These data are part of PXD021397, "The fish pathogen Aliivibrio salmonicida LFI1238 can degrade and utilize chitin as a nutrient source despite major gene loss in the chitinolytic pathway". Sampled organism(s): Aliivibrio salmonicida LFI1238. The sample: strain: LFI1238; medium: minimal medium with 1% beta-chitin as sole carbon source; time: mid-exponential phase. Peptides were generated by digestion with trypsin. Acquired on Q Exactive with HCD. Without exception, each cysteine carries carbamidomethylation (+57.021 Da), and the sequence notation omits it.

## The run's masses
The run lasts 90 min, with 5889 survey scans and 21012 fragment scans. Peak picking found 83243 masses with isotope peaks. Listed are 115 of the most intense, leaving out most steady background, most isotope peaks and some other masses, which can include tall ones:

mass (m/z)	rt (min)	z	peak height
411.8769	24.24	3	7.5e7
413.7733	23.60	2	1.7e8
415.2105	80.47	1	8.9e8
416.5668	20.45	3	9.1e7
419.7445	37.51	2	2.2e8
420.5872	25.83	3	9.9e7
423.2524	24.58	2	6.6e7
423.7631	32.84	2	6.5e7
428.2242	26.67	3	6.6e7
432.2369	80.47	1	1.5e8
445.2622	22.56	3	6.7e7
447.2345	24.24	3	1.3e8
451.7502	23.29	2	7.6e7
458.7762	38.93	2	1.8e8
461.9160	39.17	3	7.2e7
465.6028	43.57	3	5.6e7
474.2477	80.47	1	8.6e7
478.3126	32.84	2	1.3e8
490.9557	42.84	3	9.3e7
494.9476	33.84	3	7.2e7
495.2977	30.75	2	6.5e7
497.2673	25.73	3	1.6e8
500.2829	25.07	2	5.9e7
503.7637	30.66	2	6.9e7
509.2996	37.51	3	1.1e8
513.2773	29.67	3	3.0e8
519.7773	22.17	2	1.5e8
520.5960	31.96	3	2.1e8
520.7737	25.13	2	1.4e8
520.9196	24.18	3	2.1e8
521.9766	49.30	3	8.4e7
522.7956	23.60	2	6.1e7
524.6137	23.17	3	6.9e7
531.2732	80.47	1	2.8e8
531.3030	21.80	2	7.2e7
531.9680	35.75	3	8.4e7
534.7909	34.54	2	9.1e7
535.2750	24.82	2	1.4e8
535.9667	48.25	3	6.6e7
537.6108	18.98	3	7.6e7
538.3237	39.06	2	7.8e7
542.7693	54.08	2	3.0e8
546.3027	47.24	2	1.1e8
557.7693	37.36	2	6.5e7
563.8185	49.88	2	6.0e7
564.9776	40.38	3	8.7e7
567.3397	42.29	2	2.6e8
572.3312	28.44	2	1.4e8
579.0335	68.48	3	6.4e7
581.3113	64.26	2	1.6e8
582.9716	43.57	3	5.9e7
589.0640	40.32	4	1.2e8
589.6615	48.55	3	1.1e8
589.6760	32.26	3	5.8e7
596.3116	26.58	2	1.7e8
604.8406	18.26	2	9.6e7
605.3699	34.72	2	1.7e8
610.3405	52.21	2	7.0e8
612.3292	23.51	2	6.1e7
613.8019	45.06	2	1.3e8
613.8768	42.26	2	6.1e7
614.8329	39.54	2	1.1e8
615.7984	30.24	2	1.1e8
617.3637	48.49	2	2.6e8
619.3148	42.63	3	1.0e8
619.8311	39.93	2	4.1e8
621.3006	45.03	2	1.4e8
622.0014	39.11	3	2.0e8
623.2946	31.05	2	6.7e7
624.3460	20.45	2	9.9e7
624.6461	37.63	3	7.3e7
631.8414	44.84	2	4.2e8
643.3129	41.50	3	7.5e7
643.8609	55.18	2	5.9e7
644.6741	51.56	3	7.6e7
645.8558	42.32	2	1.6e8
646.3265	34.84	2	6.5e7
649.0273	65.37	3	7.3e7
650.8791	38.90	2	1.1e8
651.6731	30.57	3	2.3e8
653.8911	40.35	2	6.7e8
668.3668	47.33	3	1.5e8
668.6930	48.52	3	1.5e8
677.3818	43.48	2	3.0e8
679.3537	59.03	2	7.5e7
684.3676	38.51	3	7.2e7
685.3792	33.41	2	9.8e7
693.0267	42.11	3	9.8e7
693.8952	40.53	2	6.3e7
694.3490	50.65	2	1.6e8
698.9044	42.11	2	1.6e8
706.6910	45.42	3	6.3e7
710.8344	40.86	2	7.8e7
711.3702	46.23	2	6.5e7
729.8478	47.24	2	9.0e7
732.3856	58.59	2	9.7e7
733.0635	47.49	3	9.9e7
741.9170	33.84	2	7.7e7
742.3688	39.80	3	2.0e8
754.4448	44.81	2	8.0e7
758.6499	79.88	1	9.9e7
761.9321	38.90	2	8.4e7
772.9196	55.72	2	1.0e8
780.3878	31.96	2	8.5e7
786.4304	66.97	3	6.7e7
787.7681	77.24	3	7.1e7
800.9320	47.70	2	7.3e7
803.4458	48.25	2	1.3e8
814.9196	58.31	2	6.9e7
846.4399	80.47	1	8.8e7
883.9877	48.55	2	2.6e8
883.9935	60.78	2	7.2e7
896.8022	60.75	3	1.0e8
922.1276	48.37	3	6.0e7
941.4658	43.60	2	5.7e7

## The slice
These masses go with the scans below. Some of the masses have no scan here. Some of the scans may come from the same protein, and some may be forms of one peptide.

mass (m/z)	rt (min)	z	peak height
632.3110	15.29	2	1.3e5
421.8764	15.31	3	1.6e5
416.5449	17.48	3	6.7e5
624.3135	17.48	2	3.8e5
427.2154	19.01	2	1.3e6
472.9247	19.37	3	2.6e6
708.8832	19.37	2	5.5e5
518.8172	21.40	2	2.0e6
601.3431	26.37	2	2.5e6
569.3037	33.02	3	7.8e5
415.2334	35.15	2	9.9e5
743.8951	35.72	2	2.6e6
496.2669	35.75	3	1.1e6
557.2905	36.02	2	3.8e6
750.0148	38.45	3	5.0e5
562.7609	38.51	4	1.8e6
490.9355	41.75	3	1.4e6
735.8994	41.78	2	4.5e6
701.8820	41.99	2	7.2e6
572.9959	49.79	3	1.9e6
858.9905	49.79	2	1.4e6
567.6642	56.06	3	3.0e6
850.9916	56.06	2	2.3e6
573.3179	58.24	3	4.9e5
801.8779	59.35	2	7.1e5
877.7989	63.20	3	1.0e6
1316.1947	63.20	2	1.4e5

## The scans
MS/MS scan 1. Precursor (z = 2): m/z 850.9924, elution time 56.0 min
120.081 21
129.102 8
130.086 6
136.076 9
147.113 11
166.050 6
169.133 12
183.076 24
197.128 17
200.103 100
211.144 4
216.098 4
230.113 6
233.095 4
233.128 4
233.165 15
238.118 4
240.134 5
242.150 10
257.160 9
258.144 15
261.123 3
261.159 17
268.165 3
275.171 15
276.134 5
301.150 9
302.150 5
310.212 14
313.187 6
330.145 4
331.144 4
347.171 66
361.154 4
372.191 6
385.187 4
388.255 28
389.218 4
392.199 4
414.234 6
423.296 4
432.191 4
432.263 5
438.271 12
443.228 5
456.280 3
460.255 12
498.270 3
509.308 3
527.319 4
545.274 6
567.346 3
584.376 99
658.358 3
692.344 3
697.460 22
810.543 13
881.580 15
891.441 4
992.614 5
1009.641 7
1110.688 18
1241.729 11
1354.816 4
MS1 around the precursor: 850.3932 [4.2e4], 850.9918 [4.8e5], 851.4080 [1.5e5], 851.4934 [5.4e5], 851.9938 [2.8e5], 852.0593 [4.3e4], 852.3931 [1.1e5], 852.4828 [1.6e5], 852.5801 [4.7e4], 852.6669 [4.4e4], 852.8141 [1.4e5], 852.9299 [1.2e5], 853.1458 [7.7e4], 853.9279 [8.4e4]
Suggested sequence: AQFLMTQALLPVLQK (99%)
Protein: NAD-or NADP-dependent oxidoreductase (VSAL_I1160, B6EJI2)
Ion assignments:
120.081	imm F
129.102	y1-H2O
130.086	y1-NH3
147.113	y1
169.133	int. PV-CO
183.076	b2-NH3
197.128	int. PV
200.103	b2
211.144	int. LP
230.113	int. TQ
233.095	int. MT
233.165	int. FL-CO
242.150	int. LQ
257.160	y2-H2O
258.144	y2-NH3
261.159	int. FL
275.171	y2
276.134	int. QF
301.150	int. TQA
310.212	int. LPV
313.187	int. QAL
330.145	b3-NH3
347.171	b3
361.154	int. MTQ
388.255	y3
389.218	int. QFL
392.199	int. FLM
414.234	int. TQAL
423.296	int. LLPV
432.191	int. MTQA
432.263	a4
438.271	int. PVLQ
443.228	b4-NH3
460.255	b4
567.346	y5-NH3
584.376	y5
692.344	b6
697.460	y6
810.543	y7
881.580	y8
891.441	b8
992.614	y9-NH3
1009.641	y9
1110.688	y10
1241.729	y11
1354.816	y12

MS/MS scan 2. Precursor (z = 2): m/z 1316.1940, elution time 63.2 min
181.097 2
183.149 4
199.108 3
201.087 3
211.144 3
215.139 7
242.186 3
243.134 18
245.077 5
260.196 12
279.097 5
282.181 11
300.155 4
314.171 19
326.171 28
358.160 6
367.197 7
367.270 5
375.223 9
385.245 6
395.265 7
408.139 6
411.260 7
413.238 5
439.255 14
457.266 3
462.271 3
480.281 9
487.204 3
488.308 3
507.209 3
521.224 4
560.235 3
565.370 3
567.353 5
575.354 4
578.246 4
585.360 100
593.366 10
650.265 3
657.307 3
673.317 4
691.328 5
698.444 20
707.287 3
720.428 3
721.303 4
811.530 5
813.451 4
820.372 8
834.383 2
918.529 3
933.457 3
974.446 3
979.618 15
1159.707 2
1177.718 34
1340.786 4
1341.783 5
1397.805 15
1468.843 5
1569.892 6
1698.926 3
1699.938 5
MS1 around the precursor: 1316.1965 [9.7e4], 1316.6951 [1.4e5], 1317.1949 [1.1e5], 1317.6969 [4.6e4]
Suggested sequence: LEAVYDEIETAGYPTPAIIPLDLK (99%)
Protein: NAD-or NADP-dependent oxidoreductase (VSAL_I1160, B6EJI2)
Ion assignments:
181.097	int. PT-H2O
183.149	int. IP-CO
199.108	int. PT
201.087	int. EA
211.144	int. IP
215.139	a2
242.186	y2-H2O
243.134	b2
245.077	int. DE
260.196	y2
279.097	int. YD
282.181	int. PAI
300.155	int. EAV
314.171	b3
326.171	int. PLD
358.160	int. DEI
367.197	int. PTPA
375.223	y3
385.245	a4
395.265	int. PAII
408.139	int. YDE
413.238	b4
439.255	int. IPLD
480.281	int. PTPAI
487.204	int. DEIE
488.308	y4
507.209	int. VYDE
521.224	int. YDEI
567.353	y5-H2O
585.360	y5
593.366	int. PTPAII
673.317	b6-H2O
691.328	b6
698.444	y6
811.530	y7
820.372	b7
933.457	b8
979.618	y9
1159.707	y11-H2O
1177.718	y11
1340.786	y12
1341.783	y12 isotope
1397.805	y13
1468.843	y14
1569.892	y15
1698.926	y16
1699.938	y16 isotope

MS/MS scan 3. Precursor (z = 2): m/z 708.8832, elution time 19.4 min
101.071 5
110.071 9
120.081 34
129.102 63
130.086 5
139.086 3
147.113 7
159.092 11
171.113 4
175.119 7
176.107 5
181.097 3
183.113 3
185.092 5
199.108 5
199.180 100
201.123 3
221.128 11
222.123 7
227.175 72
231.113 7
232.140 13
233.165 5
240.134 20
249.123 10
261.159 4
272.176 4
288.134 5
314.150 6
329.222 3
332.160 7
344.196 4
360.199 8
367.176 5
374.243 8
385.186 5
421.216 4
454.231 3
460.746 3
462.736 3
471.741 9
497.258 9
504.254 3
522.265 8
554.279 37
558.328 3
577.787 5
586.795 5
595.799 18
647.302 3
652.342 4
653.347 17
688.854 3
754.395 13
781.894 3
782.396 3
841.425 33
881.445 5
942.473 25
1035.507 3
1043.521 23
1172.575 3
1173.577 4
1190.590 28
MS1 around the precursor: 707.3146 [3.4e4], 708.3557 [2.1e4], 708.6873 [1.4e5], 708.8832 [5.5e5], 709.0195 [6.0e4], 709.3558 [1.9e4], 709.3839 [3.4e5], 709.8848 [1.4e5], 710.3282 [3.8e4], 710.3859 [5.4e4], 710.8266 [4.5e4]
Suggested sequence: IIFTTSTVGHQGR (99%)
Protein: NAD-or NADP-dependent oxidoreductase (VSAL_I1160, B6EJI2)
Ion assignments:
101.071	imm Q
110.071	imm H
120.081	imm F
175.119	y1
183.113	int. TV-H2O
199.180	a2
201.123	int. TV
221.128	int. FT-CO
227.175	b2
231.113	int. FT-H2O
232.140	y2
233.165	int. IF-CO
249.123	int. FT
261.159	int. IF
360.199	y3
374.243	b3
421.216	y8²⁺
462.736	y9-H2O²⁺
471.741	y9²⁺
497.258	y4
522.265	y10²⁺
554.279	y5
558.328	b5-H2O
586.795	y11-H2O²⁺
595.799	y11²⁺
652.342	y12²⁺
653.347	y6
754.395	y7
841.425	y8
942.473	y9
1043.521	y10
1172.575	y11-H2O
1173.577	y11-H2O isotope
1190.590	y11

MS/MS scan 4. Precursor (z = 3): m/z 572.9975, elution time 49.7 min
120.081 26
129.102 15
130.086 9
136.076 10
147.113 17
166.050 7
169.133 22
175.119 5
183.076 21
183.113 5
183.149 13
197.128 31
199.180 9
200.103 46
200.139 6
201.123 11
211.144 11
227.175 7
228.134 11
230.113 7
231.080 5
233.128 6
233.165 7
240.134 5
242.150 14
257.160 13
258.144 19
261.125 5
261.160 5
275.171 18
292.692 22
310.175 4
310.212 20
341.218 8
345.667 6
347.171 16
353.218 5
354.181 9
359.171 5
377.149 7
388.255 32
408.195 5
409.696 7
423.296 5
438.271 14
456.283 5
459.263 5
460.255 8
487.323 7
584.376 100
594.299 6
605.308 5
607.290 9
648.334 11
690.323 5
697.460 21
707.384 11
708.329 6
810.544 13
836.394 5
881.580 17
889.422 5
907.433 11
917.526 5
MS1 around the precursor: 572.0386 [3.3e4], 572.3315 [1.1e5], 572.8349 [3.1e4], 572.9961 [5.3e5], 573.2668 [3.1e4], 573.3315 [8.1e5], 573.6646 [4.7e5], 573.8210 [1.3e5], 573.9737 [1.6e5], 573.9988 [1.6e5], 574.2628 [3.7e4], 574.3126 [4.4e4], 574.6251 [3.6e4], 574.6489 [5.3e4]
Relative to scan 1, the neutral mass is about 16.00 Da heavier. Recurring here: that scan's b4, y1, y2, y3, y5, y6, y7 and y8. Moved by the same mass: that scan's b8 to 907.433.
Suggested sequence: AQFLM(+15.99)TQALLPVLQK (99%)
Protein: NAD-or NADP-dependent oxidoreductase (VSAL_I1160, B6EJI2)
Ion assignments:
120.081	imm F
129.102	y1-H2O
130.086	y1-NH3
147.113	y1
169.133	int. PV-CO
183.076	b2-NH3
183.149	int. LP-CO
197.128	int. PV
199.180	int. LL-CO
200.103	b2
211.144	int. LP
227.175	int. LL
230.113	int. TQ
233.165	int. FL-CO
242.150	int. LQ
257.160	y2-H2O
258.144	y2-NH3
261.125	int. LM(+15.99)
261.160	int. FL
275.171	y2
292.692	y5²⁺
310.212	int. LPV
341.218	int. VLQ
347.171	b3
377.149	int. M(+15.99)TQ
388.255	y3
408.195	int. FLM(+15.99)
423.296	int. LLPV
438.271	int. PVLQ
460.255	b4
487.323	y4
584.376	y5
607.290	b5
690.323	b6-H2O
697.460	y6
810.544	y7
836.394	b7
881.580	y8
889.422	b8-H2O
907.433	b8

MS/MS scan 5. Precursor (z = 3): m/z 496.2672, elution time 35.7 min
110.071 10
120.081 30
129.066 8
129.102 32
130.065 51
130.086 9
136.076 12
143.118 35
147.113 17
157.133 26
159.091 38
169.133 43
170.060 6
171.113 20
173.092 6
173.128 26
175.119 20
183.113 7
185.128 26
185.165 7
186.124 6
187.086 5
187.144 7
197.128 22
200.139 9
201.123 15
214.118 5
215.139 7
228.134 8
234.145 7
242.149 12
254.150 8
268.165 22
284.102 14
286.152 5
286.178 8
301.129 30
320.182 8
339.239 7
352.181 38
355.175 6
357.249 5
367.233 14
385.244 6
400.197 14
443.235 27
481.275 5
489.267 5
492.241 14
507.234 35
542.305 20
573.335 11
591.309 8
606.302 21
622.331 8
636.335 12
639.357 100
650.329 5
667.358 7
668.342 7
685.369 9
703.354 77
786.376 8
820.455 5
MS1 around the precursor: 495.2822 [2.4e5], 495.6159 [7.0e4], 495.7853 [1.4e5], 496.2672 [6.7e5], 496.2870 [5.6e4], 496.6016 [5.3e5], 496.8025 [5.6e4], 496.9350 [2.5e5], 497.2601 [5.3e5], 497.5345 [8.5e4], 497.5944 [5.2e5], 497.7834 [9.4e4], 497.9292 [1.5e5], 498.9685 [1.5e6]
Suggested sequence: IATVWNVPVAM(+15.99)NR (99%)
Protein: Methylglyoxal synthase (mgsA, B6EI79)
Ion assignments:
157.133	a2
159.091	imm W
175.119	y1
185.128	b2
268.165	b3-H2O
286.178	b3
320.182	y6-CH4SO²⁺
352.181	y6²⁺
357.249	a4
367.233	b4-H2O
385.244	b4
400.197	int. VWN
443.235	y4-CH4SO
507.234	y4
542.305	y5-CH4SO
606.302	y5
639.357	y6-CH4SO
667.358	b6-H2O
668.342	b6-NH3
685.369	b6
703.354	y6

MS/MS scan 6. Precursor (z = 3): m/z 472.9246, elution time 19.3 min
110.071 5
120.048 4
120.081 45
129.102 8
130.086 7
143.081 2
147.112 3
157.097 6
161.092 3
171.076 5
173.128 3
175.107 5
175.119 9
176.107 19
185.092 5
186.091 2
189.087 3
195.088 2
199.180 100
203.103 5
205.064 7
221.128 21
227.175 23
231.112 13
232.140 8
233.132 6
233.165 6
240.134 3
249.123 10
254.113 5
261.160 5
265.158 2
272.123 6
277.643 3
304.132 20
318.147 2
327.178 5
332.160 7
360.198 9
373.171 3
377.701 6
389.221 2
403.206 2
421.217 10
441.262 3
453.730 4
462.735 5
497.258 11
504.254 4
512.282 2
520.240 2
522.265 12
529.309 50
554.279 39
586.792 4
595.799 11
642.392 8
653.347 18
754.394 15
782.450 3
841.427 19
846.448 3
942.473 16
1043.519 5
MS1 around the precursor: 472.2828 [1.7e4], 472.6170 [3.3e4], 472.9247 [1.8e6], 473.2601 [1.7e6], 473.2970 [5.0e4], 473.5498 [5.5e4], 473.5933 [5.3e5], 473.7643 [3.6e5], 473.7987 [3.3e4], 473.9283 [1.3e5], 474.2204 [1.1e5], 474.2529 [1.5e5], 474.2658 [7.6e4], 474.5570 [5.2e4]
Same neutral mass as scan 3, in a different charge state and at about the same time. Recurring here: that scan's y6, y7, y8, y8²⁺, y9, y10, y10²⁺ and y11²⁺.
Suggested sequence: IIFTTSTVGHQGR (99%)
Protein: NAD-or NADP-dependent oxidoreductase (VSAL_I1160, B6EJI2)
Ion assignments:
110.071	imm H
120.081	imm F
161.092	int. TS-CO
171.076	int. TS-H2O
175.107	int. TT-CO
175.119	y1
185.092	int. TT-H2O
189.087	int. TS
195.088	int. GH
199.180	a2
203.103	int. TT
221.128	int. FT-CO
227.175	b2
231.112	int. FT-H2O
232.140	y2
233.165	int. IF-CO
249.123	int. FT
261.160	int. IF
277.643	y5²⁺
327.178	y6²⁺
360.198	y3
377.701	y7²⁺
421.217	y8²⁺
462.735	y9-H2O²⁺
497.258	y4
522.265	y10²⁺
554.279	y5
586.792	y11-H2O²⁺
595.799	y11²⁺
653.347	y6
754.394	y7
841.427	y8
942.473	y9
1043.519	y10
Probably co-isolated: VGM(+15.99)IPASVR [z=2] - b2 157.097, b3 304.132, y5 529.309, y6 642.392, y8 846.448

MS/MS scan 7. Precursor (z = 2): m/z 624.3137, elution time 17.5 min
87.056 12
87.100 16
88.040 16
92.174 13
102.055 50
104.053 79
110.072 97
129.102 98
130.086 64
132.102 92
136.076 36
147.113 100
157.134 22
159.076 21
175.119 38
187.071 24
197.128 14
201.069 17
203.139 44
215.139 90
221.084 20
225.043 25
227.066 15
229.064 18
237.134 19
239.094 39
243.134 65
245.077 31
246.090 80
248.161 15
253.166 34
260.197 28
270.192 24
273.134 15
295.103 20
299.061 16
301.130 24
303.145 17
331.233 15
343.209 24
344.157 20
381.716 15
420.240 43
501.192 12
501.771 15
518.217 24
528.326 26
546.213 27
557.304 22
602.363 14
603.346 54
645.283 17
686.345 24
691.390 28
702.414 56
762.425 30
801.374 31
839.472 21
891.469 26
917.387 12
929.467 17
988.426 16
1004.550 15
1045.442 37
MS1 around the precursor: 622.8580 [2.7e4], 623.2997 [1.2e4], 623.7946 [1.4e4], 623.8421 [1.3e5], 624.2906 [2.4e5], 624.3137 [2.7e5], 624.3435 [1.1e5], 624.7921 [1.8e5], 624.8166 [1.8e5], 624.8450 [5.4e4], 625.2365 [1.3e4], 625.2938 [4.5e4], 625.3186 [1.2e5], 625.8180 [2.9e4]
Suggested sequence: MNYHVSANALK (99%)
Protein: NAD-or NADP-dependent oxidoreductase (VSAL_I1160, B6EJI2)
Ion assignments:
87.056	imm N
104.053	imm M
110.072	imm H
129.102	y1-H2O
130.086	y1-NH3
136.076	imm Y
147.113	y1
229.064	b2-NH3
246.090	b2
260.197	y2
331.233	y3
344.157	int. SANA
420.240	y8²⁺
501.771	y9²⁺
518.217	a4
546.213	b4
603.346	y6
645.283	b5
702.414	y7
839.472	y8
917.387	b8
988.426	b9
Probably co-isolated: EILEAYGKPAR [z=2] - y1 175.119, b2 243.134, y3 343.209, y5 528.326, y6 691.390, y7 762.425, y8 891.469, y9 1004.550

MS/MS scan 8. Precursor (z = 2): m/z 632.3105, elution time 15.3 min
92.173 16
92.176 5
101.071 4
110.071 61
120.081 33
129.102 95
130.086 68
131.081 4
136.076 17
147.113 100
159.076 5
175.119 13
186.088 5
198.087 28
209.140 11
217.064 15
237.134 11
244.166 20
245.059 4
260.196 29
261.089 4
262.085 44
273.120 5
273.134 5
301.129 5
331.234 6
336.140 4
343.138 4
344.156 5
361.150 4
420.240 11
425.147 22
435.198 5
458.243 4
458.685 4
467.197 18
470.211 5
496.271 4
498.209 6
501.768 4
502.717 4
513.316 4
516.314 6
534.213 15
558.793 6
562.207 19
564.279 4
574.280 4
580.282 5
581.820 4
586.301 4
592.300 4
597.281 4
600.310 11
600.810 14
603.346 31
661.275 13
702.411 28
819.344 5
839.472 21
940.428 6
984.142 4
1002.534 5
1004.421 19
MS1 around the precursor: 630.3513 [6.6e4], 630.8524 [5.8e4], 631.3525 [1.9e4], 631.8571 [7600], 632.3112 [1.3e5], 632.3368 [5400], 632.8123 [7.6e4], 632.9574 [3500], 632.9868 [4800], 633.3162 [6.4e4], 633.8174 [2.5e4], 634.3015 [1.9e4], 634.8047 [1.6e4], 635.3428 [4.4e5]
Relative to scan 7, the neutral mass is about 15.99 Da heavier. The peaks in common include scan 7's y1, y2, y3, y6, y7, y8, y8²⁺ and y9²⁺. Moved by the same mass: scan 7's b2 to 262.085, b4 to 562.207, b5 to 661.275, b9 to 1004.421.
Suggested sequence: M(+15.99)NYHVSANALK (99%)
Protein: NAD-or NADP-dependent oxidoreductase (VSAL_I1160, B6EJI2)
Ion assignments:
110.071	imm H
129.102	y1-H2O
130.086	y1-NH3
131.081	int. SA-CO
136.076	imm Y
147.113	y1
159.076	int. SA
186.088	int. AN
198.087	b2-CH4SO
209.140	int. HV-CO
237.134	int. HV
245.059	b2-NH3
260.196	y2
262.085	b2
273.120	int. SAN
273.134	int. YH-CO
301.129	int. YH
331.234	y3
344.156	int. SANA
361.150	b3-CH4SO
420.240	y8²⁺
425.147	b3
458.685	b8-NH3²⁺
467.197	b8²⁺
498.209	b4-CH4SO
501.768	y9²⁺
502.717	b9²⁺
516.314	y5
534.213	a4
558.793	y10²⁺
562.207	b4
597.281	b5-CH4SO
600.310	p-CH4SO²⁺
600.810	p-CH4SO²⁺ isotope
603.346	y6
661.275	b5
702.411	y7
819.344	b7
839.472	y8
940.428	b9-CH4SO
1002.534	y9
1004.421	b9

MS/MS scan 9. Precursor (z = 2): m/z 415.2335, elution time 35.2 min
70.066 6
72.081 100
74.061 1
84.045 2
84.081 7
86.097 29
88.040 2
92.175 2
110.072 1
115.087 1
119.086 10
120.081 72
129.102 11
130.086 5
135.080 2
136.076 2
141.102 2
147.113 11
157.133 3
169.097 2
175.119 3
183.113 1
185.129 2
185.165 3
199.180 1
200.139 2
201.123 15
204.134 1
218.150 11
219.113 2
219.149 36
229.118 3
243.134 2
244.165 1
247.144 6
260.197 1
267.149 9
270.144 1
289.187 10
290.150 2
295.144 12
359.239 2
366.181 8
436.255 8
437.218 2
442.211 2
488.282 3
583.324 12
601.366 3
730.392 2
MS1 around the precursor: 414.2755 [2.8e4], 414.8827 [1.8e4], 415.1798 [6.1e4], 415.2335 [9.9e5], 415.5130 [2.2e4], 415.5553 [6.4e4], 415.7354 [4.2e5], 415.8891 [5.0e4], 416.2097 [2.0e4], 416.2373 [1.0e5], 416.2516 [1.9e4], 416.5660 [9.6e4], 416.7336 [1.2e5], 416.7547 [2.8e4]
Suggested sequence: VFFFAAK (99%)
Protein: Alpha-1,4 glucan phosphorylase (malP, B6EQ29)
Ion assignments:
72.081	imm V
84.081	imm K-NH3
120.081	imm F
129.102	y1-H2O
130.086	y1-NH3
147.113	y1
200.139	y2-H2O
201.123	y2-NH3
218.150	y2
219.113	int. FA
219.149	a2
247.144	b2
267.149	int. FF-CO
289.187	y3
290.150	int. FAA
295.144	int. FF
366.181	int. FFA
436.255	y4
437.218	int. FFAA
442.211	int. FFF
583.324	y5
730.392	y6

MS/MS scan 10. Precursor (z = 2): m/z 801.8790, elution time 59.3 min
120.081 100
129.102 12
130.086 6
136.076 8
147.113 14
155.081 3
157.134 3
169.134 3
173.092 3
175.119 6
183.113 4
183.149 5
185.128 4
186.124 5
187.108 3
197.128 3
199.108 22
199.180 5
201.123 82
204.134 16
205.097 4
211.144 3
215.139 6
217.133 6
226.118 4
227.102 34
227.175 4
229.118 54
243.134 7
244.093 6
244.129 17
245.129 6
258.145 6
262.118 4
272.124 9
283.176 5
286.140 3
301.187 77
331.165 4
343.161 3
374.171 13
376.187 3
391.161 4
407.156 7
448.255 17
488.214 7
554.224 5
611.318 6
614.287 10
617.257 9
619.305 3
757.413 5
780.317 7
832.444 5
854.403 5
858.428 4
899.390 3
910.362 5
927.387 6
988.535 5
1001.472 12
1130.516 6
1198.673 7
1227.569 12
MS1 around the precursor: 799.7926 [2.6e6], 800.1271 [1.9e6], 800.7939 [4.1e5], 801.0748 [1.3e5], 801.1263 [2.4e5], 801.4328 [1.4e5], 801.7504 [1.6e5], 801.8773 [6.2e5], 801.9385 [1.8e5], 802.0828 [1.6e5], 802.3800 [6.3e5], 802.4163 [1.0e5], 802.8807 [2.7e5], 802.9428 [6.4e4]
Suggested sequence: DLFPEFNEYFPGK (99%)
Protein: Alpha-1,4 glucan phosphorylase (malP, B6EQ29)
Ion assignments:
120.081	imm F
129.102	y1-H2O
130.086	y1-NH3
136.076	imm Y
147.113	y1
155.081	int. PG
186.124	y2-H2O
187.108	y2-NH3
199.108	int. PE-CO
201.123	a2
204.134	y2
217.133	int. FP-CO
227.102	int. PE
229.118	b2
244.093	int. NE
245.129	int. FP
262.118	int. FN
283.176	y3-H2O
301.187	y3
374.171	int. FPE
376.187	b3
391.161	int. EFN
407.156	int. NEY
448.255	y4
488.214	int. PEFN
554.224	int. FNEY
611.318	y5
614.287	y10²⁺
617.257	int. PEFNE
780.317	int. PEFNEY
854.403	y7
1001.472	y8
1130.516	y9
1227.569	y10

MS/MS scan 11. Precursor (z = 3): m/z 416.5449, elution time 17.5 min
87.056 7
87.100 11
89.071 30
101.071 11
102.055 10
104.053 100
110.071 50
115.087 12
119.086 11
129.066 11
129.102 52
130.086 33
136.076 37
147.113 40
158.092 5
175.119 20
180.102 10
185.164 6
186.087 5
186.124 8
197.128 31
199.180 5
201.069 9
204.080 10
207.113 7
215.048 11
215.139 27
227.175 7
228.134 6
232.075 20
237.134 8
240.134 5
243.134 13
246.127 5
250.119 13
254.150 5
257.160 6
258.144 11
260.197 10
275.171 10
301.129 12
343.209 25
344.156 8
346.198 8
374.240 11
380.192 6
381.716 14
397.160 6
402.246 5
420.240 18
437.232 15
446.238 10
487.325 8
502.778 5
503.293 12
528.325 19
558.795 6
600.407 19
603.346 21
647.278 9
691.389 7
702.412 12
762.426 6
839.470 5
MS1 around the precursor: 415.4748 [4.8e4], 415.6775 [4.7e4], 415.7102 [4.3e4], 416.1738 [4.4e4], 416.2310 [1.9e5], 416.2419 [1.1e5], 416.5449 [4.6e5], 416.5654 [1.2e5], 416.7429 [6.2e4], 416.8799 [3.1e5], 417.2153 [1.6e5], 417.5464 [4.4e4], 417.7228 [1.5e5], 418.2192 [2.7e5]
The same neutral mass as scan 7, in a different charge state and at about the same time. The peaks in common include scan 7's y1, y2, y6, y7, y8 and y8²⁺.
Suggested sequence: MNYHVSANALK (99%)
Protein: NAD-or NADP-dependent oxidoreductase (VSAL_I1160, B6EJI2)
Ion assignments:
87.056	imm N
104.053	imm M
110.071	imm H
129.102	y1-H2O
130.086	y1-NH3
136.076	imm Y
147.113	y1
240.134	int. VSA-H2O
258.144	int. VSA
260.197	y2
344.156	int. SANA
420.240	y8²⁺
558.795	y10²⁺
603.346	y6
702.412	y7
839.470	y8

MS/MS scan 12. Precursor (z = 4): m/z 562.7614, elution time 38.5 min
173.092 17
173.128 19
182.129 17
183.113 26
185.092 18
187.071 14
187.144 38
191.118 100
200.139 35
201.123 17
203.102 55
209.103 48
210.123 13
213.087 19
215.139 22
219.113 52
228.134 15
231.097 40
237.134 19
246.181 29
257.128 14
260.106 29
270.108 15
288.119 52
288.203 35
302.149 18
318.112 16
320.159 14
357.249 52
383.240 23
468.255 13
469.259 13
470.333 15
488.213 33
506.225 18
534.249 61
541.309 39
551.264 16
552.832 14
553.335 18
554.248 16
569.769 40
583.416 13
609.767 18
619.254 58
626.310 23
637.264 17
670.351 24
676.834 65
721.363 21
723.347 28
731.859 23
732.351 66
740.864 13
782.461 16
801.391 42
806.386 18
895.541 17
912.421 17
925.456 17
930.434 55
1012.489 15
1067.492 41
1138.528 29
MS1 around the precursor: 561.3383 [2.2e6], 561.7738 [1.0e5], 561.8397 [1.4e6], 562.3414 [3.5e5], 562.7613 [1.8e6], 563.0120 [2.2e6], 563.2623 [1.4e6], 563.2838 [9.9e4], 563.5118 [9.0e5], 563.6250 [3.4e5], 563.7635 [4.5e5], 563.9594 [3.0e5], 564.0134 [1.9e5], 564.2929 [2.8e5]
Suggested sequence: FATEGMMQTLAHEMEGTHVK (99%)
Protein: NAD-or NADP-dependent oxidoreductase (VSAL_I1160, B6EJI2)
Ion assignments:
173.092	int. AT
187.071	int. EG
187.144	int. TL-CO
191.118	a2
203.102	int. TE-CO
209.103	int. AH
213.087	int. TE-H2O
215.139	int. TL
219.113	b2
231.097	int. TE
237.134	int. HV
246.181	y2
260.106	int. MQ
270.108	int. TEG-H2O
288.119	int. TEG
302.149	b3-H2O
318.112	int. EGM
320.159	b3
383.240	y3
488.213	b5-H2O
506.225	b5
534.249	y9²⁺
541.309	y5
569.769	y10²⁺
619.254	b6-H2O
626.310	y11²⁺
637.264	b6
670.351	y6
676.834	y12²⁺
731.859	y13-H2O²⁺
732.351	y13-NH3²⁺
740.864	y13²⁺
801.391	y7
806.386	y14²⁺
912.421	y8-H2O
930.434	y8
1067.492	y9
1138.528	y10
Probably co-isolated: LSGFGNFDLR [z=2] - b2 201.123, y2 288.203, y6 721.363, b7 723.347, y8 925.456, y9 1012.489

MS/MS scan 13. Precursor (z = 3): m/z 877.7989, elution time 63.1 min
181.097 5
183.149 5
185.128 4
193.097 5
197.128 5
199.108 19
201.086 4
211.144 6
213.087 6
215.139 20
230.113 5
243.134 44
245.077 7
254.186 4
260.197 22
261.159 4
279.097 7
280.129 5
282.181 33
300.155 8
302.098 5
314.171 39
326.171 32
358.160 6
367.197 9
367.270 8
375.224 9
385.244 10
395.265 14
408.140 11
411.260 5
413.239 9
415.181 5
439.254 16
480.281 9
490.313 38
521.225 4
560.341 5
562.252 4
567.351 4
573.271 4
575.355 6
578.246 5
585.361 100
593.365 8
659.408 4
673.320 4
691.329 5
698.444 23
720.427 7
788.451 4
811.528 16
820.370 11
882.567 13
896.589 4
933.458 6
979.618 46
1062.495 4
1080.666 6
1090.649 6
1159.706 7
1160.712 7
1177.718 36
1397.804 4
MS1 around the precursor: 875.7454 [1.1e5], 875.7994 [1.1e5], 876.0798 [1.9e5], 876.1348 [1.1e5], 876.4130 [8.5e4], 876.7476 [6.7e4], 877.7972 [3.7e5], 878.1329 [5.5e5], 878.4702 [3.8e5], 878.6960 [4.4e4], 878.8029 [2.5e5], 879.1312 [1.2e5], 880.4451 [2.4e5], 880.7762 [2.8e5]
Same neutral mass as scan 2, at another charge and at about the same time. Recurring here: scan 2's y2, y3, y5, y6, y7, y9, y11 and y13.
Suggested sequence: LEAVYDEIETAGYPTPAIIPLDLK (99%)
Protein: NAD-or NADP-dependent oxidoreductase (VSAL_I1160, B6EJI2)
Ion assignments:
181.097	int. PT-H2O
183.149	int. IP-CO
185.128	int. AI
199.108	int. PT
201.086	int. EA
211.144	int. IP
215.139	a2
230.113	int. TAG
243.134	b2
245.077	int. DE
260.197	y2
279.097	int. YD
282.181	int. PAI
300.155	int. EAV
314.171	b3
326.171	int. PLD
358.160	int. DEI
367.197	int. PTPA
375.224	y3
385.244	a4
395.265	int. PAII
408.140	int. YDE
413.239	b4
439.254	int. IPLD
480.281	int. PTPAI
490.313	y9²⁺
521.225	int. YDEI
567.351	y5-H2O
585.361	y5
593.365	int. PTPAII
673.320	b6-H2O
691.329	b6
698.444	y6
811.528	y7
820.370	b7
882.567	y8
933.458	b8
979.618	y9
1062.495	b9
1080.666	y10
1159.706	y11-H2O
1160.712	y11-H2O isotope
1177.718	y11
1397.804	y13

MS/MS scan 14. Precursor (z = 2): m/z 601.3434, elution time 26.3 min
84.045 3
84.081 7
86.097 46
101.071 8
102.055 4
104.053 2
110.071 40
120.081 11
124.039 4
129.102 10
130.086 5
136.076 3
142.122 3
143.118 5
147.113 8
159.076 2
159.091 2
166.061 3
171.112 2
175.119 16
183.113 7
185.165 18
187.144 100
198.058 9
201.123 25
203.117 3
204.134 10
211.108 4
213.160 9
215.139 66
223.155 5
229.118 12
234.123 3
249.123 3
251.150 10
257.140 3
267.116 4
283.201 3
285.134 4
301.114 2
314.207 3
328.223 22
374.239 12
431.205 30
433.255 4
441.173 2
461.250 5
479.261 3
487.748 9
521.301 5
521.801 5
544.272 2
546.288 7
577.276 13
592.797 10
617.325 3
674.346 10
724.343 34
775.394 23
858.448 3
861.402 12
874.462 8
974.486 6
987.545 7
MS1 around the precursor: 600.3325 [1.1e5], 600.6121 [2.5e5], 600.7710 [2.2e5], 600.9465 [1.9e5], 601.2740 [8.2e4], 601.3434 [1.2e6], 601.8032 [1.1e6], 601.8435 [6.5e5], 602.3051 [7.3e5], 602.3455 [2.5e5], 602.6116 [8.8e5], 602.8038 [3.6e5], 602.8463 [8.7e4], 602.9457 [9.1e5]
Suggested sequence: TILVTGAGDGIGK (99%)
Protein: NAD-or NADP-dependent oxidoreductase (VSAL_I1160, B6EJI2)
Ion assignments:
84.081	imm K-NH3
86.097	imm L/I
129.102	y1-H2O
130.086	y1-NH3
143.118	int. GI-CO
147.113	y1
159.076	int. TG
171.112	int. GI
183.113	int. VT-H2O
185.165	int. LV-CO
187.144	a2
201.123	int. VT
204.134	y2
213.160	int. LV
215.139	b2
301.114	int. GAGD
314.207	int. LVT
328.223	b3
374.239	y4
546.288	y6
617.325	y7
674.346	y8
775.394	y9
874.462	y10
987.545	y11

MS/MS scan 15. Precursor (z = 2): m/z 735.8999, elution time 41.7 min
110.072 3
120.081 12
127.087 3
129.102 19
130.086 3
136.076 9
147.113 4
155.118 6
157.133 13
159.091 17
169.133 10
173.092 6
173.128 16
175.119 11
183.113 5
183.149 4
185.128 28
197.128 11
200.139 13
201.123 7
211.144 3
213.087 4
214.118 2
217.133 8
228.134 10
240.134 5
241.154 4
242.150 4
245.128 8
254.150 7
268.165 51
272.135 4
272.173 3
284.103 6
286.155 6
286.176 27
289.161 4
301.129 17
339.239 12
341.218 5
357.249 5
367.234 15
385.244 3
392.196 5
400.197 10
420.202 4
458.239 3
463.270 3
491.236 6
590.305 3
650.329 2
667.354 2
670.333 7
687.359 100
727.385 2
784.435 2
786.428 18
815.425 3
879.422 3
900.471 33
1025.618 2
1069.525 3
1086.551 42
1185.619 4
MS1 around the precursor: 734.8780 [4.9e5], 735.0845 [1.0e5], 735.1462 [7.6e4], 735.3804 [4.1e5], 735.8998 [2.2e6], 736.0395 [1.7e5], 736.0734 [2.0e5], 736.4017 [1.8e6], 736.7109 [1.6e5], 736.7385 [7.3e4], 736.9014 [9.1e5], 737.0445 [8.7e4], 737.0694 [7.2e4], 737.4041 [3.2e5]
Compared with scan 5, the neutral mass is about 15.99 Da lighter. Recurring here: scan 5's b2, b3, b4 and y1. Shifted by that mass: scan 5's y4 to 491.236, y5 to 590.305, y6 to 687.359.
Suggested sequence: IATVWNVPVAMNR (99%)
Protein: Methylglyoxal synthase (mgsA, B6EI79)
Ion assignments:
157.133	a2
159.091	imm W
169.133	int. VP-CO
173.092	int. AT
173.128	int. TV-CO
175.119	y1
183.113	int. TV-H2O
185.128	b2
197.128	int. VP
201.123	int. TV
214.118	int. NV
268.165	b3-H2O
272.135	y2-NH3
286.155	int. VW
286.176	b3
289.161	y2
301.129	int. WN
357.249	a4
367.234	b4-H2O
385.244	b4
400.197	int. VWN
420.202	y3
458.239	int. ATVW
491.236	y4
590.305	y5
667.354	b6-H2O
670.333	y6-NH3
687.359	y6
727.385	p-NH3²⁺
784.435	b7
786.428	y7
900.471	y8
1069.525	y9-NH3
1086.551	y9
1185.619	y10

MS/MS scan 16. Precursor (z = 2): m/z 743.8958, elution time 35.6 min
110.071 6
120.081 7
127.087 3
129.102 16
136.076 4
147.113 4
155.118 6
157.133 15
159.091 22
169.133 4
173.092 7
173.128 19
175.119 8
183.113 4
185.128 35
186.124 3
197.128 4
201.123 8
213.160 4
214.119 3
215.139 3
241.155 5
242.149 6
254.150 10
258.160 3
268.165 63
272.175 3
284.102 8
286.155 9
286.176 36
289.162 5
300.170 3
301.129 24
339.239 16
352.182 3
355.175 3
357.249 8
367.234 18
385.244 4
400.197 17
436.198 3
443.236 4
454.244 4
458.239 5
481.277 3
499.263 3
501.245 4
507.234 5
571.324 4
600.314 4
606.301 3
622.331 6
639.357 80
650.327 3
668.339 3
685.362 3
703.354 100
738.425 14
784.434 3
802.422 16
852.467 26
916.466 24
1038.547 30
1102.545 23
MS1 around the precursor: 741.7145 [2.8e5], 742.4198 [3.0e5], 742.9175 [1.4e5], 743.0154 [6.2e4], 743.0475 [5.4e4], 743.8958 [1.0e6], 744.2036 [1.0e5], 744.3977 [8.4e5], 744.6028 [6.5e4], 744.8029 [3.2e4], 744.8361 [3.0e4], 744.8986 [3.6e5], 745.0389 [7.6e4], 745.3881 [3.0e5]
Same neutral mass as scan 5, at another charge and at about the same time. The peaks in common include scan 5's b3, b4, b6, y1, y4, y5, y6 and y6²⁺.
Suggested sequence: IATVWNVPVAM(+15.99)NR (99%)
Protein: Methylglyoxal synthase (mgsA, B6EI79)
Ion assignments:
157.133	a2
159.091	imm W
169.133	int. VP-CO
173.092	int. AT
173.128	int. TV-CO
175.119	y1
183.113	int. TV-H2O
185.128	b2
186.124	int. NV-CO
197.128	int. VP
201.123	int. TV
214.119	int. NV
258.160	int. VW-CO
268.165	b3-H2O
286.155	int. VW
286.176	b3
289.162	y2
301.129	int. WN
352.182	y6²⁺
357.249	a4
367.234	b4-H2O
385.244	b4
400.197	int. VWN
436.198	y3
443.236	y4-CH4SO
458.239	int. ATVW
499.263	int. VWNV
501.245	int. TVWN
507.234	y4
571.324	b5
606.301	y5
639.357	y6-CH4SO
668.339	b6-NH3
685.362	b6
703.354	y6
738.425	y7-CH4SO
784.434	b7
802.422	y7
852.467	y8-CH4SO
916.466	y8
1038.547	y9-CH4SO
1102.545	y9

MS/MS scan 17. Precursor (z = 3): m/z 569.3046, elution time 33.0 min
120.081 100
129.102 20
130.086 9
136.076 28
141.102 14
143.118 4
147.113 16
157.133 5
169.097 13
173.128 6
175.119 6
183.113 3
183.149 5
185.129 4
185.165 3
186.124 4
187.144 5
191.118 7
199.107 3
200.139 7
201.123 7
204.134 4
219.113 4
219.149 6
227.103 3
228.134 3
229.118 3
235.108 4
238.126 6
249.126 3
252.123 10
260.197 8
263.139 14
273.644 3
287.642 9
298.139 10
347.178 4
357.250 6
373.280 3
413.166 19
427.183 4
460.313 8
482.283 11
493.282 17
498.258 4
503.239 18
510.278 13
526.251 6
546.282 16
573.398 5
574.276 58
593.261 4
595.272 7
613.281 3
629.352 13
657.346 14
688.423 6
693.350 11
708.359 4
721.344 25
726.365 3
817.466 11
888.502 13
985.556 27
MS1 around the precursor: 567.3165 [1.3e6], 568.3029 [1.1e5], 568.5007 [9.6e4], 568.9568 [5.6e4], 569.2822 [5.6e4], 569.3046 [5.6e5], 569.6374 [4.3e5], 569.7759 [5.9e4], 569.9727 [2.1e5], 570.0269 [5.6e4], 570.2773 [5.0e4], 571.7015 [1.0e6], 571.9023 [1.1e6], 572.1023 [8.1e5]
Suggested sequence: M(+15.99)RAQAFPAEDISLLK (99%)
Protein: NAD-or NADP-dependent oxidoreductase (VSAL_I1160, B6EJI2)
Ion assignments:
120.081	imm F
129.102	y1-H2O
130.086	y1-NH3
141.102	int. PA-CO
147.113	y1
169.097	int. PA
173.128	int. IS-CO
183.113	int. IS-H2O
187.144	y3²⁺
191.118	int. AF-CO
201.123	int. IS
219.113	int. AF
229.118	int. DI
252.123	b4²⁺
260.197	y2
287.642	b5²⁺
298.139	int. PAE
373.280	y3
413.166	int. PAED
460.313	y4
493.282	y9²⁺
503.239	b4
510.278	b5-CH4SO
526.251	int. PAEDI
546.282	a5
573.398	y5
574.276	b5
613.281	int. PAEDIS
657.346	b6-CH4SO
688.423	y6
693.350	a6
721.344	b6
817.466	y7
888.502	y8
985.556	y9

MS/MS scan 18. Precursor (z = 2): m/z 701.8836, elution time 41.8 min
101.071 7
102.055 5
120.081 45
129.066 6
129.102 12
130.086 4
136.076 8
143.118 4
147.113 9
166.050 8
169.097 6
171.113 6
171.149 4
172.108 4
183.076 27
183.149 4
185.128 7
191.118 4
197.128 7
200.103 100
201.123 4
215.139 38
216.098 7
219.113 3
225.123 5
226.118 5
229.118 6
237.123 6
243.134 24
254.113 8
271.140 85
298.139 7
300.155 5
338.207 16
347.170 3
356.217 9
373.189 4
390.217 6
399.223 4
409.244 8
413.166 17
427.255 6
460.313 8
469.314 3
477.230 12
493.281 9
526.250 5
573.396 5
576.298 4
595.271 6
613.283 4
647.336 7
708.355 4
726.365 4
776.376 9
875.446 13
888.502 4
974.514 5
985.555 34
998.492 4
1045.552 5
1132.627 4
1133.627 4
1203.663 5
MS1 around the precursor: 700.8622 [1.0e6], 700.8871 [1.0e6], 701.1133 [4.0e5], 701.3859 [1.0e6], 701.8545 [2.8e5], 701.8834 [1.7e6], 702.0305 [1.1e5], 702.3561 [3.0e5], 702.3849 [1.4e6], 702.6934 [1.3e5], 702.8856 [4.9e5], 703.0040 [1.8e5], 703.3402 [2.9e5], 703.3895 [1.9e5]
Relative to scan 17, this peptide measures about 303.14 Da lighter. The peaks in common include that scan's y1, y4, y5, y8, y9 and y9²⁺. Moved by the same mass: that scan's b4 to 200.103 (b2 here), b5 to 271.140 (b3 here).
Suggested sequence: AQAFPAEDISLLK (99%)
Protein: NAD-or NADP-dependent oxidoreductase (VSAL_I1160, B6EJI2)
Ion assignments:
101.071	imm Q
102.055	imm E
120.081	imm F
129.102	y1-H2O
130.086	y1-NH3
147.113	y1
169.097	int. PA
172.108	a2
183.076	b2-NH3
191.118	int. AF-CO
200.103	b2
201.123	int. IS
219.113	int. AF
229.118	int. DI
254.113	b3-NH3
271.140	b3
298.139	int. PAE
347.170	int. QAF
413.166	int. PAED
460.313	y4
493.281	y9²⁺
526.250	int. PAEDI
573.396	y5
613.283	int. PAEDIS
888.502	y8
985.555	y9
1132.627	y10
1133.627	y10 isotope
1203.663	y11

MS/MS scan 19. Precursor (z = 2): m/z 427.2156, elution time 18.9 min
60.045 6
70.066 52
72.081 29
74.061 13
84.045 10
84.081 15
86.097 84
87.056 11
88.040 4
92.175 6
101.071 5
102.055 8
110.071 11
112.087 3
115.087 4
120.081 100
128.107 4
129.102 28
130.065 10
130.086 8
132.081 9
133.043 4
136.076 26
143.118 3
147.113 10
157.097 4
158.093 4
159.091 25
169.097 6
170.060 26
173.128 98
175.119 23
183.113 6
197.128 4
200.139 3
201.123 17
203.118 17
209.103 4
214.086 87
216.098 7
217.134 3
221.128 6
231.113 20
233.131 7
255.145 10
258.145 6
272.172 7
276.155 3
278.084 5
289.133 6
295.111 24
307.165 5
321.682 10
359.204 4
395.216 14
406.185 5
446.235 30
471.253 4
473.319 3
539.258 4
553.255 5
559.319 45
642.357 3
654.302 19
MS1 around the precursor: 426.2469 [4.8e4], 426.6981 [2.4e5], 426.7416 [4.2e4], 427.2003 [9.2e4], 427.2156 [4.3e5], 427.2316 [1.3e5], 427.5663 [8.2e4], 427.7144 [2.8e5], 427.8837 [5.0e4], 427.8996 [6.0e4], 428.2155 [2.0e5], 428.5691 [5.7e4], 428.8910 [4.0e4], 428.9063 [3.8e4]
Suggested sequence: FM(+15.99)ISSPR (99%)
Protein: Methylglyoxal synthase (mgsA, B6EI79)
Ion assignments:
60.045	imm S
70.066	imm P
86.097	imm L/I
112.087	imm R-NH3
120.081	imm F
158.093	y1-NH3
175.119	y1
231.113	b2-CH4SO
255.145	y2-NH3
272.172	y2
295.111	b2
359.204	y3
395.216	p-CH4SO²⁺
446.235	y4
559.319	y5
642.357	y6-CH4SO

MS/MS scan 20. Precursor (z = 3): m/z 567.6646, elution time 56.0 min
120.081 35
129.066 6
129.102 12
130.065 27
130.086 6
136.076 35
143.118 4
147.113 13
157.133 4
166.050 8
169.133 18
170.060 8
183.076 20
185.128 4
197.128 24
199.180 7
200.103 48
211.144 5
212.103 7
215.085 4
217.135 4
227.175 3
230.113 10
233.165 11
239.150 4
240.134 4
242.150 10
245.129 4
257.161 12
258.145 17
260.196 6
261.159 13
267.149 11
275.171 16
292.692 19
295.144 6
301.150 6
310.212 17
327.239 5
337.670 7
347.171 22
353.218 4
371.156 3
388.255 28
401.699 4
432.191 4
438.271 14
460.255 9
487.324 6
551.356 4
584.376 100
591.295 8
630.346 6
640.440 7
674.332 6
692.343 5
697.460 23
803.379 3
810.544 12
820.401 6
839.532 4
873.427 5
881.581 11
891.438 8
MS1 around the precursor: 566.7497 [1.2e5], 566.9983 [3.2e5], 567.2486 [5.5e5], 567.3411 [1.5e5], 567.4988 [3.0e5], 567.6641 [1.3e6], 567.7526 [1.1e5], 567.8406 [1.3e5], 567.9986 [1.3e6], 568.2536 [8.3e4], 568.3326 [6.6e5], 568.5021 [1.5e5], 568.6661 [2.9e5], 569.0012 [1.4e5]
The same neutral mass as scan 1, in a different charge state and at about the same time. The peaks in common include scan 1's b8, y1, y2, y3, y5, y6, y7 and y8.
Suggested sequence: AQFLMTQALLPVLQK (99%)
Protein: NAD-or NADP-dependent oxidoreductase (VSAL_I1160, B6EJI2)
Ion assignments:
120.081	imm F
129.102	y1-H2O
130.086	y1-NH3
147.113	y1
157.133	int. AL-CO
169.133	int. PV-CO
183.076	b2-NH3
185.128	int. AL
197.128	int. PV
199.180	int. LL-CO
200.103	b2
211.144	int. LP
212.103	int. TQ-H2O
217.135	int. LM-CO
227.175	int. LL
230.113	int. TQ
233.165	int. FL-CO
242.150	int. LQ
245.129	int. LM
257.161	y2-H2O
258.145	y2-NH3
261.159	int. FL
275.171	y2
292.692	y5²⁺
301.150	int. TQA
310.212	int. LPV
347.171	b3
388.255	y3
432.191	int. MTQA
438.271	int. PVLQ
460.255	b4
487.324	y4
584.376	y5
591.295	b5
674.332	b6-H2O
692.343	b6
697.460	y6
803.379	b7-NH3
810.544	y7
820.401	b7
873.427	b8-H2O
881.581	y8
891.438	b8

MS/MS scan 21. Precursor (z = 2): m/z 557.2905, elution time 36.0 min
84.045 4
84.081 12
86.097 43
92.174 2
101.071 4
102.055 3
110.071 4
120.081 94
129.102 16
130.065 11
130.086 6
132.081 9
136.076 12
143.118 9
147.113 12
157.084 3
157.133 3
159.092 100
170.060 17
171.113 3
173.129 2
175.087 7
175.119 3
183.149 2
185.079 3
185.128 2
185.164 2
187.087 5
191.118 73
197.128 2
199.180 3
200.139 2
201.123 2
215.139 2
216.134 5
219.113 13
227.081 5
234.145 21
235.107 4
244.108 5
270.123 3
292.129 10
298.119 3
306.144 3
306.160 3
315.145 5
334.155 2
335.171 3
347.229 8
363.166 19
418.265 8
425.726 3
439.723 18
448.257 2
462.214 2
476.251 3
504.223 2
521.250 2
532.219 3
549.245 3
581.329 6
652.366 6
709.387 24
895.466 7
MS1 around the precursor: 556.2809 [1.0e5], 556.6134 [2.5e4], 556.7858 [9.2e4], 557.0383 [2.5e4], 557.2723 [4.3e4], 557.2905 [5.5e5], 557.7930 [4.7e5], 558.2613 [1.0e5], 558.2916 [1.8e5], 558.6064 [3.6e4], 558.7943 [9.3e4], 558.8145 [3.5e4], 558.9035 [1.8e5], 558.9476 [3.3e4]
Suggested sequence: AFWGAYAISK (99%)
Protein: NAD-or NADP-dependent oxidoreductase (VSAL_I1160, B6EJI2)
Ion assignments:
84.081	imm K-NH3
86.097	imm L/I
120.081	imm F
129.102	y1-H2O
130.086	y1-NH3
136.076	imm Y
147.113	y1
157.133	int. AI-CO
159.092	imm W
173.129	int. IS-CO
185.128	int. AI
191.118	a2
201.123	int. IS
216.134	y2-H2O
219.113	b2
234.145	y2
235.107	int. AY
244.108	int. WG
292.129	int. GAY
306.144	int. AYA
306.160	int. FW-CO
315.145	int. WGA
334.155	int. FW
347.229	y3
363.166	int. GAYA
418.265	y4
439.723	y8-NH3²⁺
462.214	b4
581.329	y5
652.366	y6
709.387	y7
895.466	y8

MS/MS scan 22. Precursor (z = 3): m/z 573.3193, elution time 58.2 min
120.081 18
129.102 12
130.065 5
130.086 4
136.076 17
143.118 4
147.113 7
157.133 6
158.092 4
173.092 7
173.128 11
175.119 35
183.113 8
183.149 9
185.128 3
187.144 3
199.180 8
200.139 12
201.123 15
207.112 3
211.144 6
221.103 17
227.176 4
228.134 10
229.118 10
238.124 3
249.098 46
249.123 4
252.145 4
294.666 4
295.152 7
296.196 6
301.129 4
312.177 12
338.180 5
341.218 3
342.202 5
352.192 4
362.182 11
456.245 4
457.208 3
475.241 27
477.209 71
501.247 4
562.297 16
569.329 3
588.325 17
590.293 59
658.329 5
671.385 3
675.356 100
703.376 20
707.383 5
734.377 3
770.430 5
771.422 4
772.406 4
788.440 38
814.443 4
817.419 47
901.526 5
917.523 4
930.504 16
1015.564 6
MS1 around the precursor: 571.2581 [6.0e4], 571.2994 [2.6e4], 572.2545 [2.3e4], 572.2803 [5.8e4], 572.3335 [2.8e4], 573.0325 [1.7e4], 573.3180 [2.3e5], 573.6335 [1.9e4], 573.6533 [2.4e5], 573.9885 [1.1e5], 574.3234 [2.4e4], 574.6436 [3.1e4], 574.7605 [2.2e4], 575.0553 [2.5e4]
Suggested sequence: (-17.03)-QHLDLLNILSLYHR (99%)
Protein: Alpha-1,4 glucan phosphorylase (malP, B6EQ29)
Ion assignments:
136.076	imm Y
158.092	y1-NH3
173.128	int. LS-CO
175.119	y1
183.113	int. LS-H2O
199.180	int. LL-CO
200.139	int. LN-CO
201.123	int. LS
221.103	a2
227.176	int. LL
228.134	int. LN
229.118	int. LD
238.124	y3²⁺
249.098	b2
294.666	y4²⁺
295.152	y2-NH3
301.129	int. YH
312.177	y2
338.180	y5²⁺
341.218	int. LLN
342.202	int. LDL
352.192	b6²⁺
362.182	b3
456.245	int. DLLN
475.241	y3
477.209	b4
501.247	int. SLYH
562.297	a5
588.325	y4
590.293	b5
658.329	y5-NH3
675.356	y5
703.376	b6
770.430	y6-H2O
788.440	y6
817.419	b7
901.526	y7
930.504	b8
1015.564	y8

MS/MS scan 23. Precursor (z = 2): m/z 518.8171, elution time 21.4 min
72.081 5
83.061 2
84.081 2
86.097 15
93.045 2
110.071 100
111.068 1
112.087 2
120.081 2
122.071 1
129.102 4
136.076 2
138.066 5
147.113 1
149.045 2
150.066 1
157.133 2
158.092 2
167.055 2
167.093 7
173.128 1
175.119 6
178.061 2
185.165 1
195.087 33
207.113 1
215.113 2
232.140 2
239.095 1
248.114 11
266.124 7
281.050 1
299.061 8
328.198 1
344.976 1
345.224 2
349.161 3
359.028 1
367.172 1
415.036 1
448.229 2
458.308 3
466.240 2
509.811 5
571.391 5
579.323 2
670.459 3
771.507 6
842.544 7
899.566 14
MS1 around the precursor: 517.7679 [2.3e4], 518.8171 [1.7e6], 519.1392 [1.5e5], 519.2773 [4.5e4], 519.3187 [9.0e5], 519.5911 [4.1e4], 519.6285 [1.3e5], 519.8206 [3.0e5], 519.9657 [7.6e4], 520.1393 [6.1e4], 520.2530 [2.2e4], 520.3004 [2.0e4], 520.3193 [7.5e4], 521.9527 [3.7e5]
Suggested sequence: HGATVILLGR (99%)
Protein: NAD-or NADP-dependent oxidoreductase (VSAL_I1160, B6EJI2)
Ion assignments:
72.081	imm V
86.097	imm L/I
110.071	imm H
112.087	imm R-NH3
158.092	y1-NH3
167.093	a2
175.119	y1
195.087	b2
215.113	y2-NH3
232.140	y2
248.114	b3-H2O
266.124	b3
328.198	y3-NH3
345.224	y3
349.161	b4-H2O
367.172	b4
448.229	b5-H2O
458.308	y4
466.240	b5
509.811	p-H2O²⁺
571.391	y5
579.323	b6
670.459	y6
771.507	y7
842.544	y8
899.566	y9

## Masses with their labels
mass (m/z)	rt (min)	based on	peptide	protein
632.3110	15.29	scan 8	M(+15.99)NYHVSANALK	NAD-or NADP-dependent oxidoreductase (B6EJI2)
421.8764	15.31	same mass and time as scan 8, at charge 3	M(+15.99)NYHVSANALK	NAD-or NADP-dependent oxidoreductase (B6EJI2)
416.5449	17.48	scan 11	MNYHVSANALK	NAD-or NADP-dependent oxidoreductase (B6EJI2)
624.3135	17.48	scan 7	MNYHVSANALK	NAD-or NADP-dependent oxidoreductase (B6EJI2)
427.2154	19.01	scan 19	FM(+15.99)ISSPR	mgsA
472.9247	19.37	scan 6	IIFTTSTVGHQGR	NAD-or NADP-dependent oxidoreductase (B6EJI2)
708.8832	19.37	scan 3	IIFTTSTVGHQGR	NAD-or NADP-dependent oxidoreductase (B6EJI2)
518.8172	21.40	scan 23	HGATVILLGR	NAD-or NADP-dependent oxidoreductase (B6EJI2)
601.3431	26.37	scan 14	TILVTGAGDGIGK	NAD-or NADP-dependent oxidoreductase (B6EJI2)
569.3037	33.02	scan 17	M(+15.99)RAQAFPAEDISLLK	NAD-or NADP-dependent oxidoreductase (B6EJI2)
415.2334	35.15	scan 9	VFFFAAK	malP
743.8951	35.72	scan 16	IATVWNVPVAM(+15.99)NR	mgsA
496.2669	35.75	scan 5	IATVWNVPVAM(+15.99)NR	mgsA
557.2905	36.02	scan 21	AFWGAYAISK	NAD-or NADP-dependent oxidoreductase (B6EJI2)
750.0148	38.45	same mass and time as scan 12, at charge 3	FATEGMMQTLAHEMEGTHVK	NAD-or NADP-dependent oxidoreductase (B6EJI2)
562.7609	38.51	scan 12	FATEGMMQTLAHEMEGTHVK	NAD-or NADP-dependent oxidoreductase (B6EJI2)
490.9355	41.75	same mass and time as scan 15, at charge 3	IATVWNVPVAMNR	mgsA
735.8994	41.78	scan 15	IATVWNVPVAMNR	mgsA
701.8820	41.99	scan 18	AQAFPAEDISLLK	NAD-or NADP-dependent oxidoreductase (B6EJI2)
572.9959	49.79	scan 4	AQFLM(+15.99)TQALLPVLQK	NAD-or NADP-dependent oxidoreductase (B6EJI2)
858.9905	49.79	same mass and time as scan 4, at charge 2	AQFLM(+15.99)TQALLPVLQK	NAD-or NADP-dependent oxidoreductase (B6EJI2)
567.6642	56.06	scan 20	AQFLMTQALLPVLQK	NAD-or NADP-dependent oxidoreductase (B6EJI2)
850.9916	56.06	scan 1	AQFLMTQALLPVLQK	NAD-or NADP-dependent oxidoreductase (B6EJI2)
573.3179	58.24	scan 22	(-17.03)-QHLDLLNILSLYHR	malP
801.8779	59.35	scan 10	DLFPEFNEYFPGK	malP
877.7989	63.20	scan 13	LEAVYDEIETAGYPTPAIIPLDLK	NAD-or NADP-dependent oxidoreductase (B6EJI2)
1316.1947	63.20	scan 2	LEAVYDEIETAGYPTPAIIPLDLK	NAD-or NADP-dependent oxidoreductase (B6EJI2)

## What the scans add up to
- Scans 1, 2, 3, 4, 6, 7, 8, 11, 12, 13, 14, 17, 18, 20, 21 and 23: 10 peptides of NAD-or NADP-dependent oxidoreductase (VSAL_I1160, B6EJI2). These scans cover residues 1-11, 14-26, 35-44, 49-72, 127-141, 147-189 and 202-216 of its 246 residues.
- Scans 5, 15, 16 and 19: 2 peptides of Methylglyoxal synthase (mgsA, B6EI79). These scans cover residues 108-120 and 125-131 of its 151 residues.
- Scans 9, 10 and 22: 3 peptides of Alpha-1,4 glucan phosphorylase (malP, B6EQ29). These scans cover residues 450-462, 560-573 and 586-592 of its 817 residues.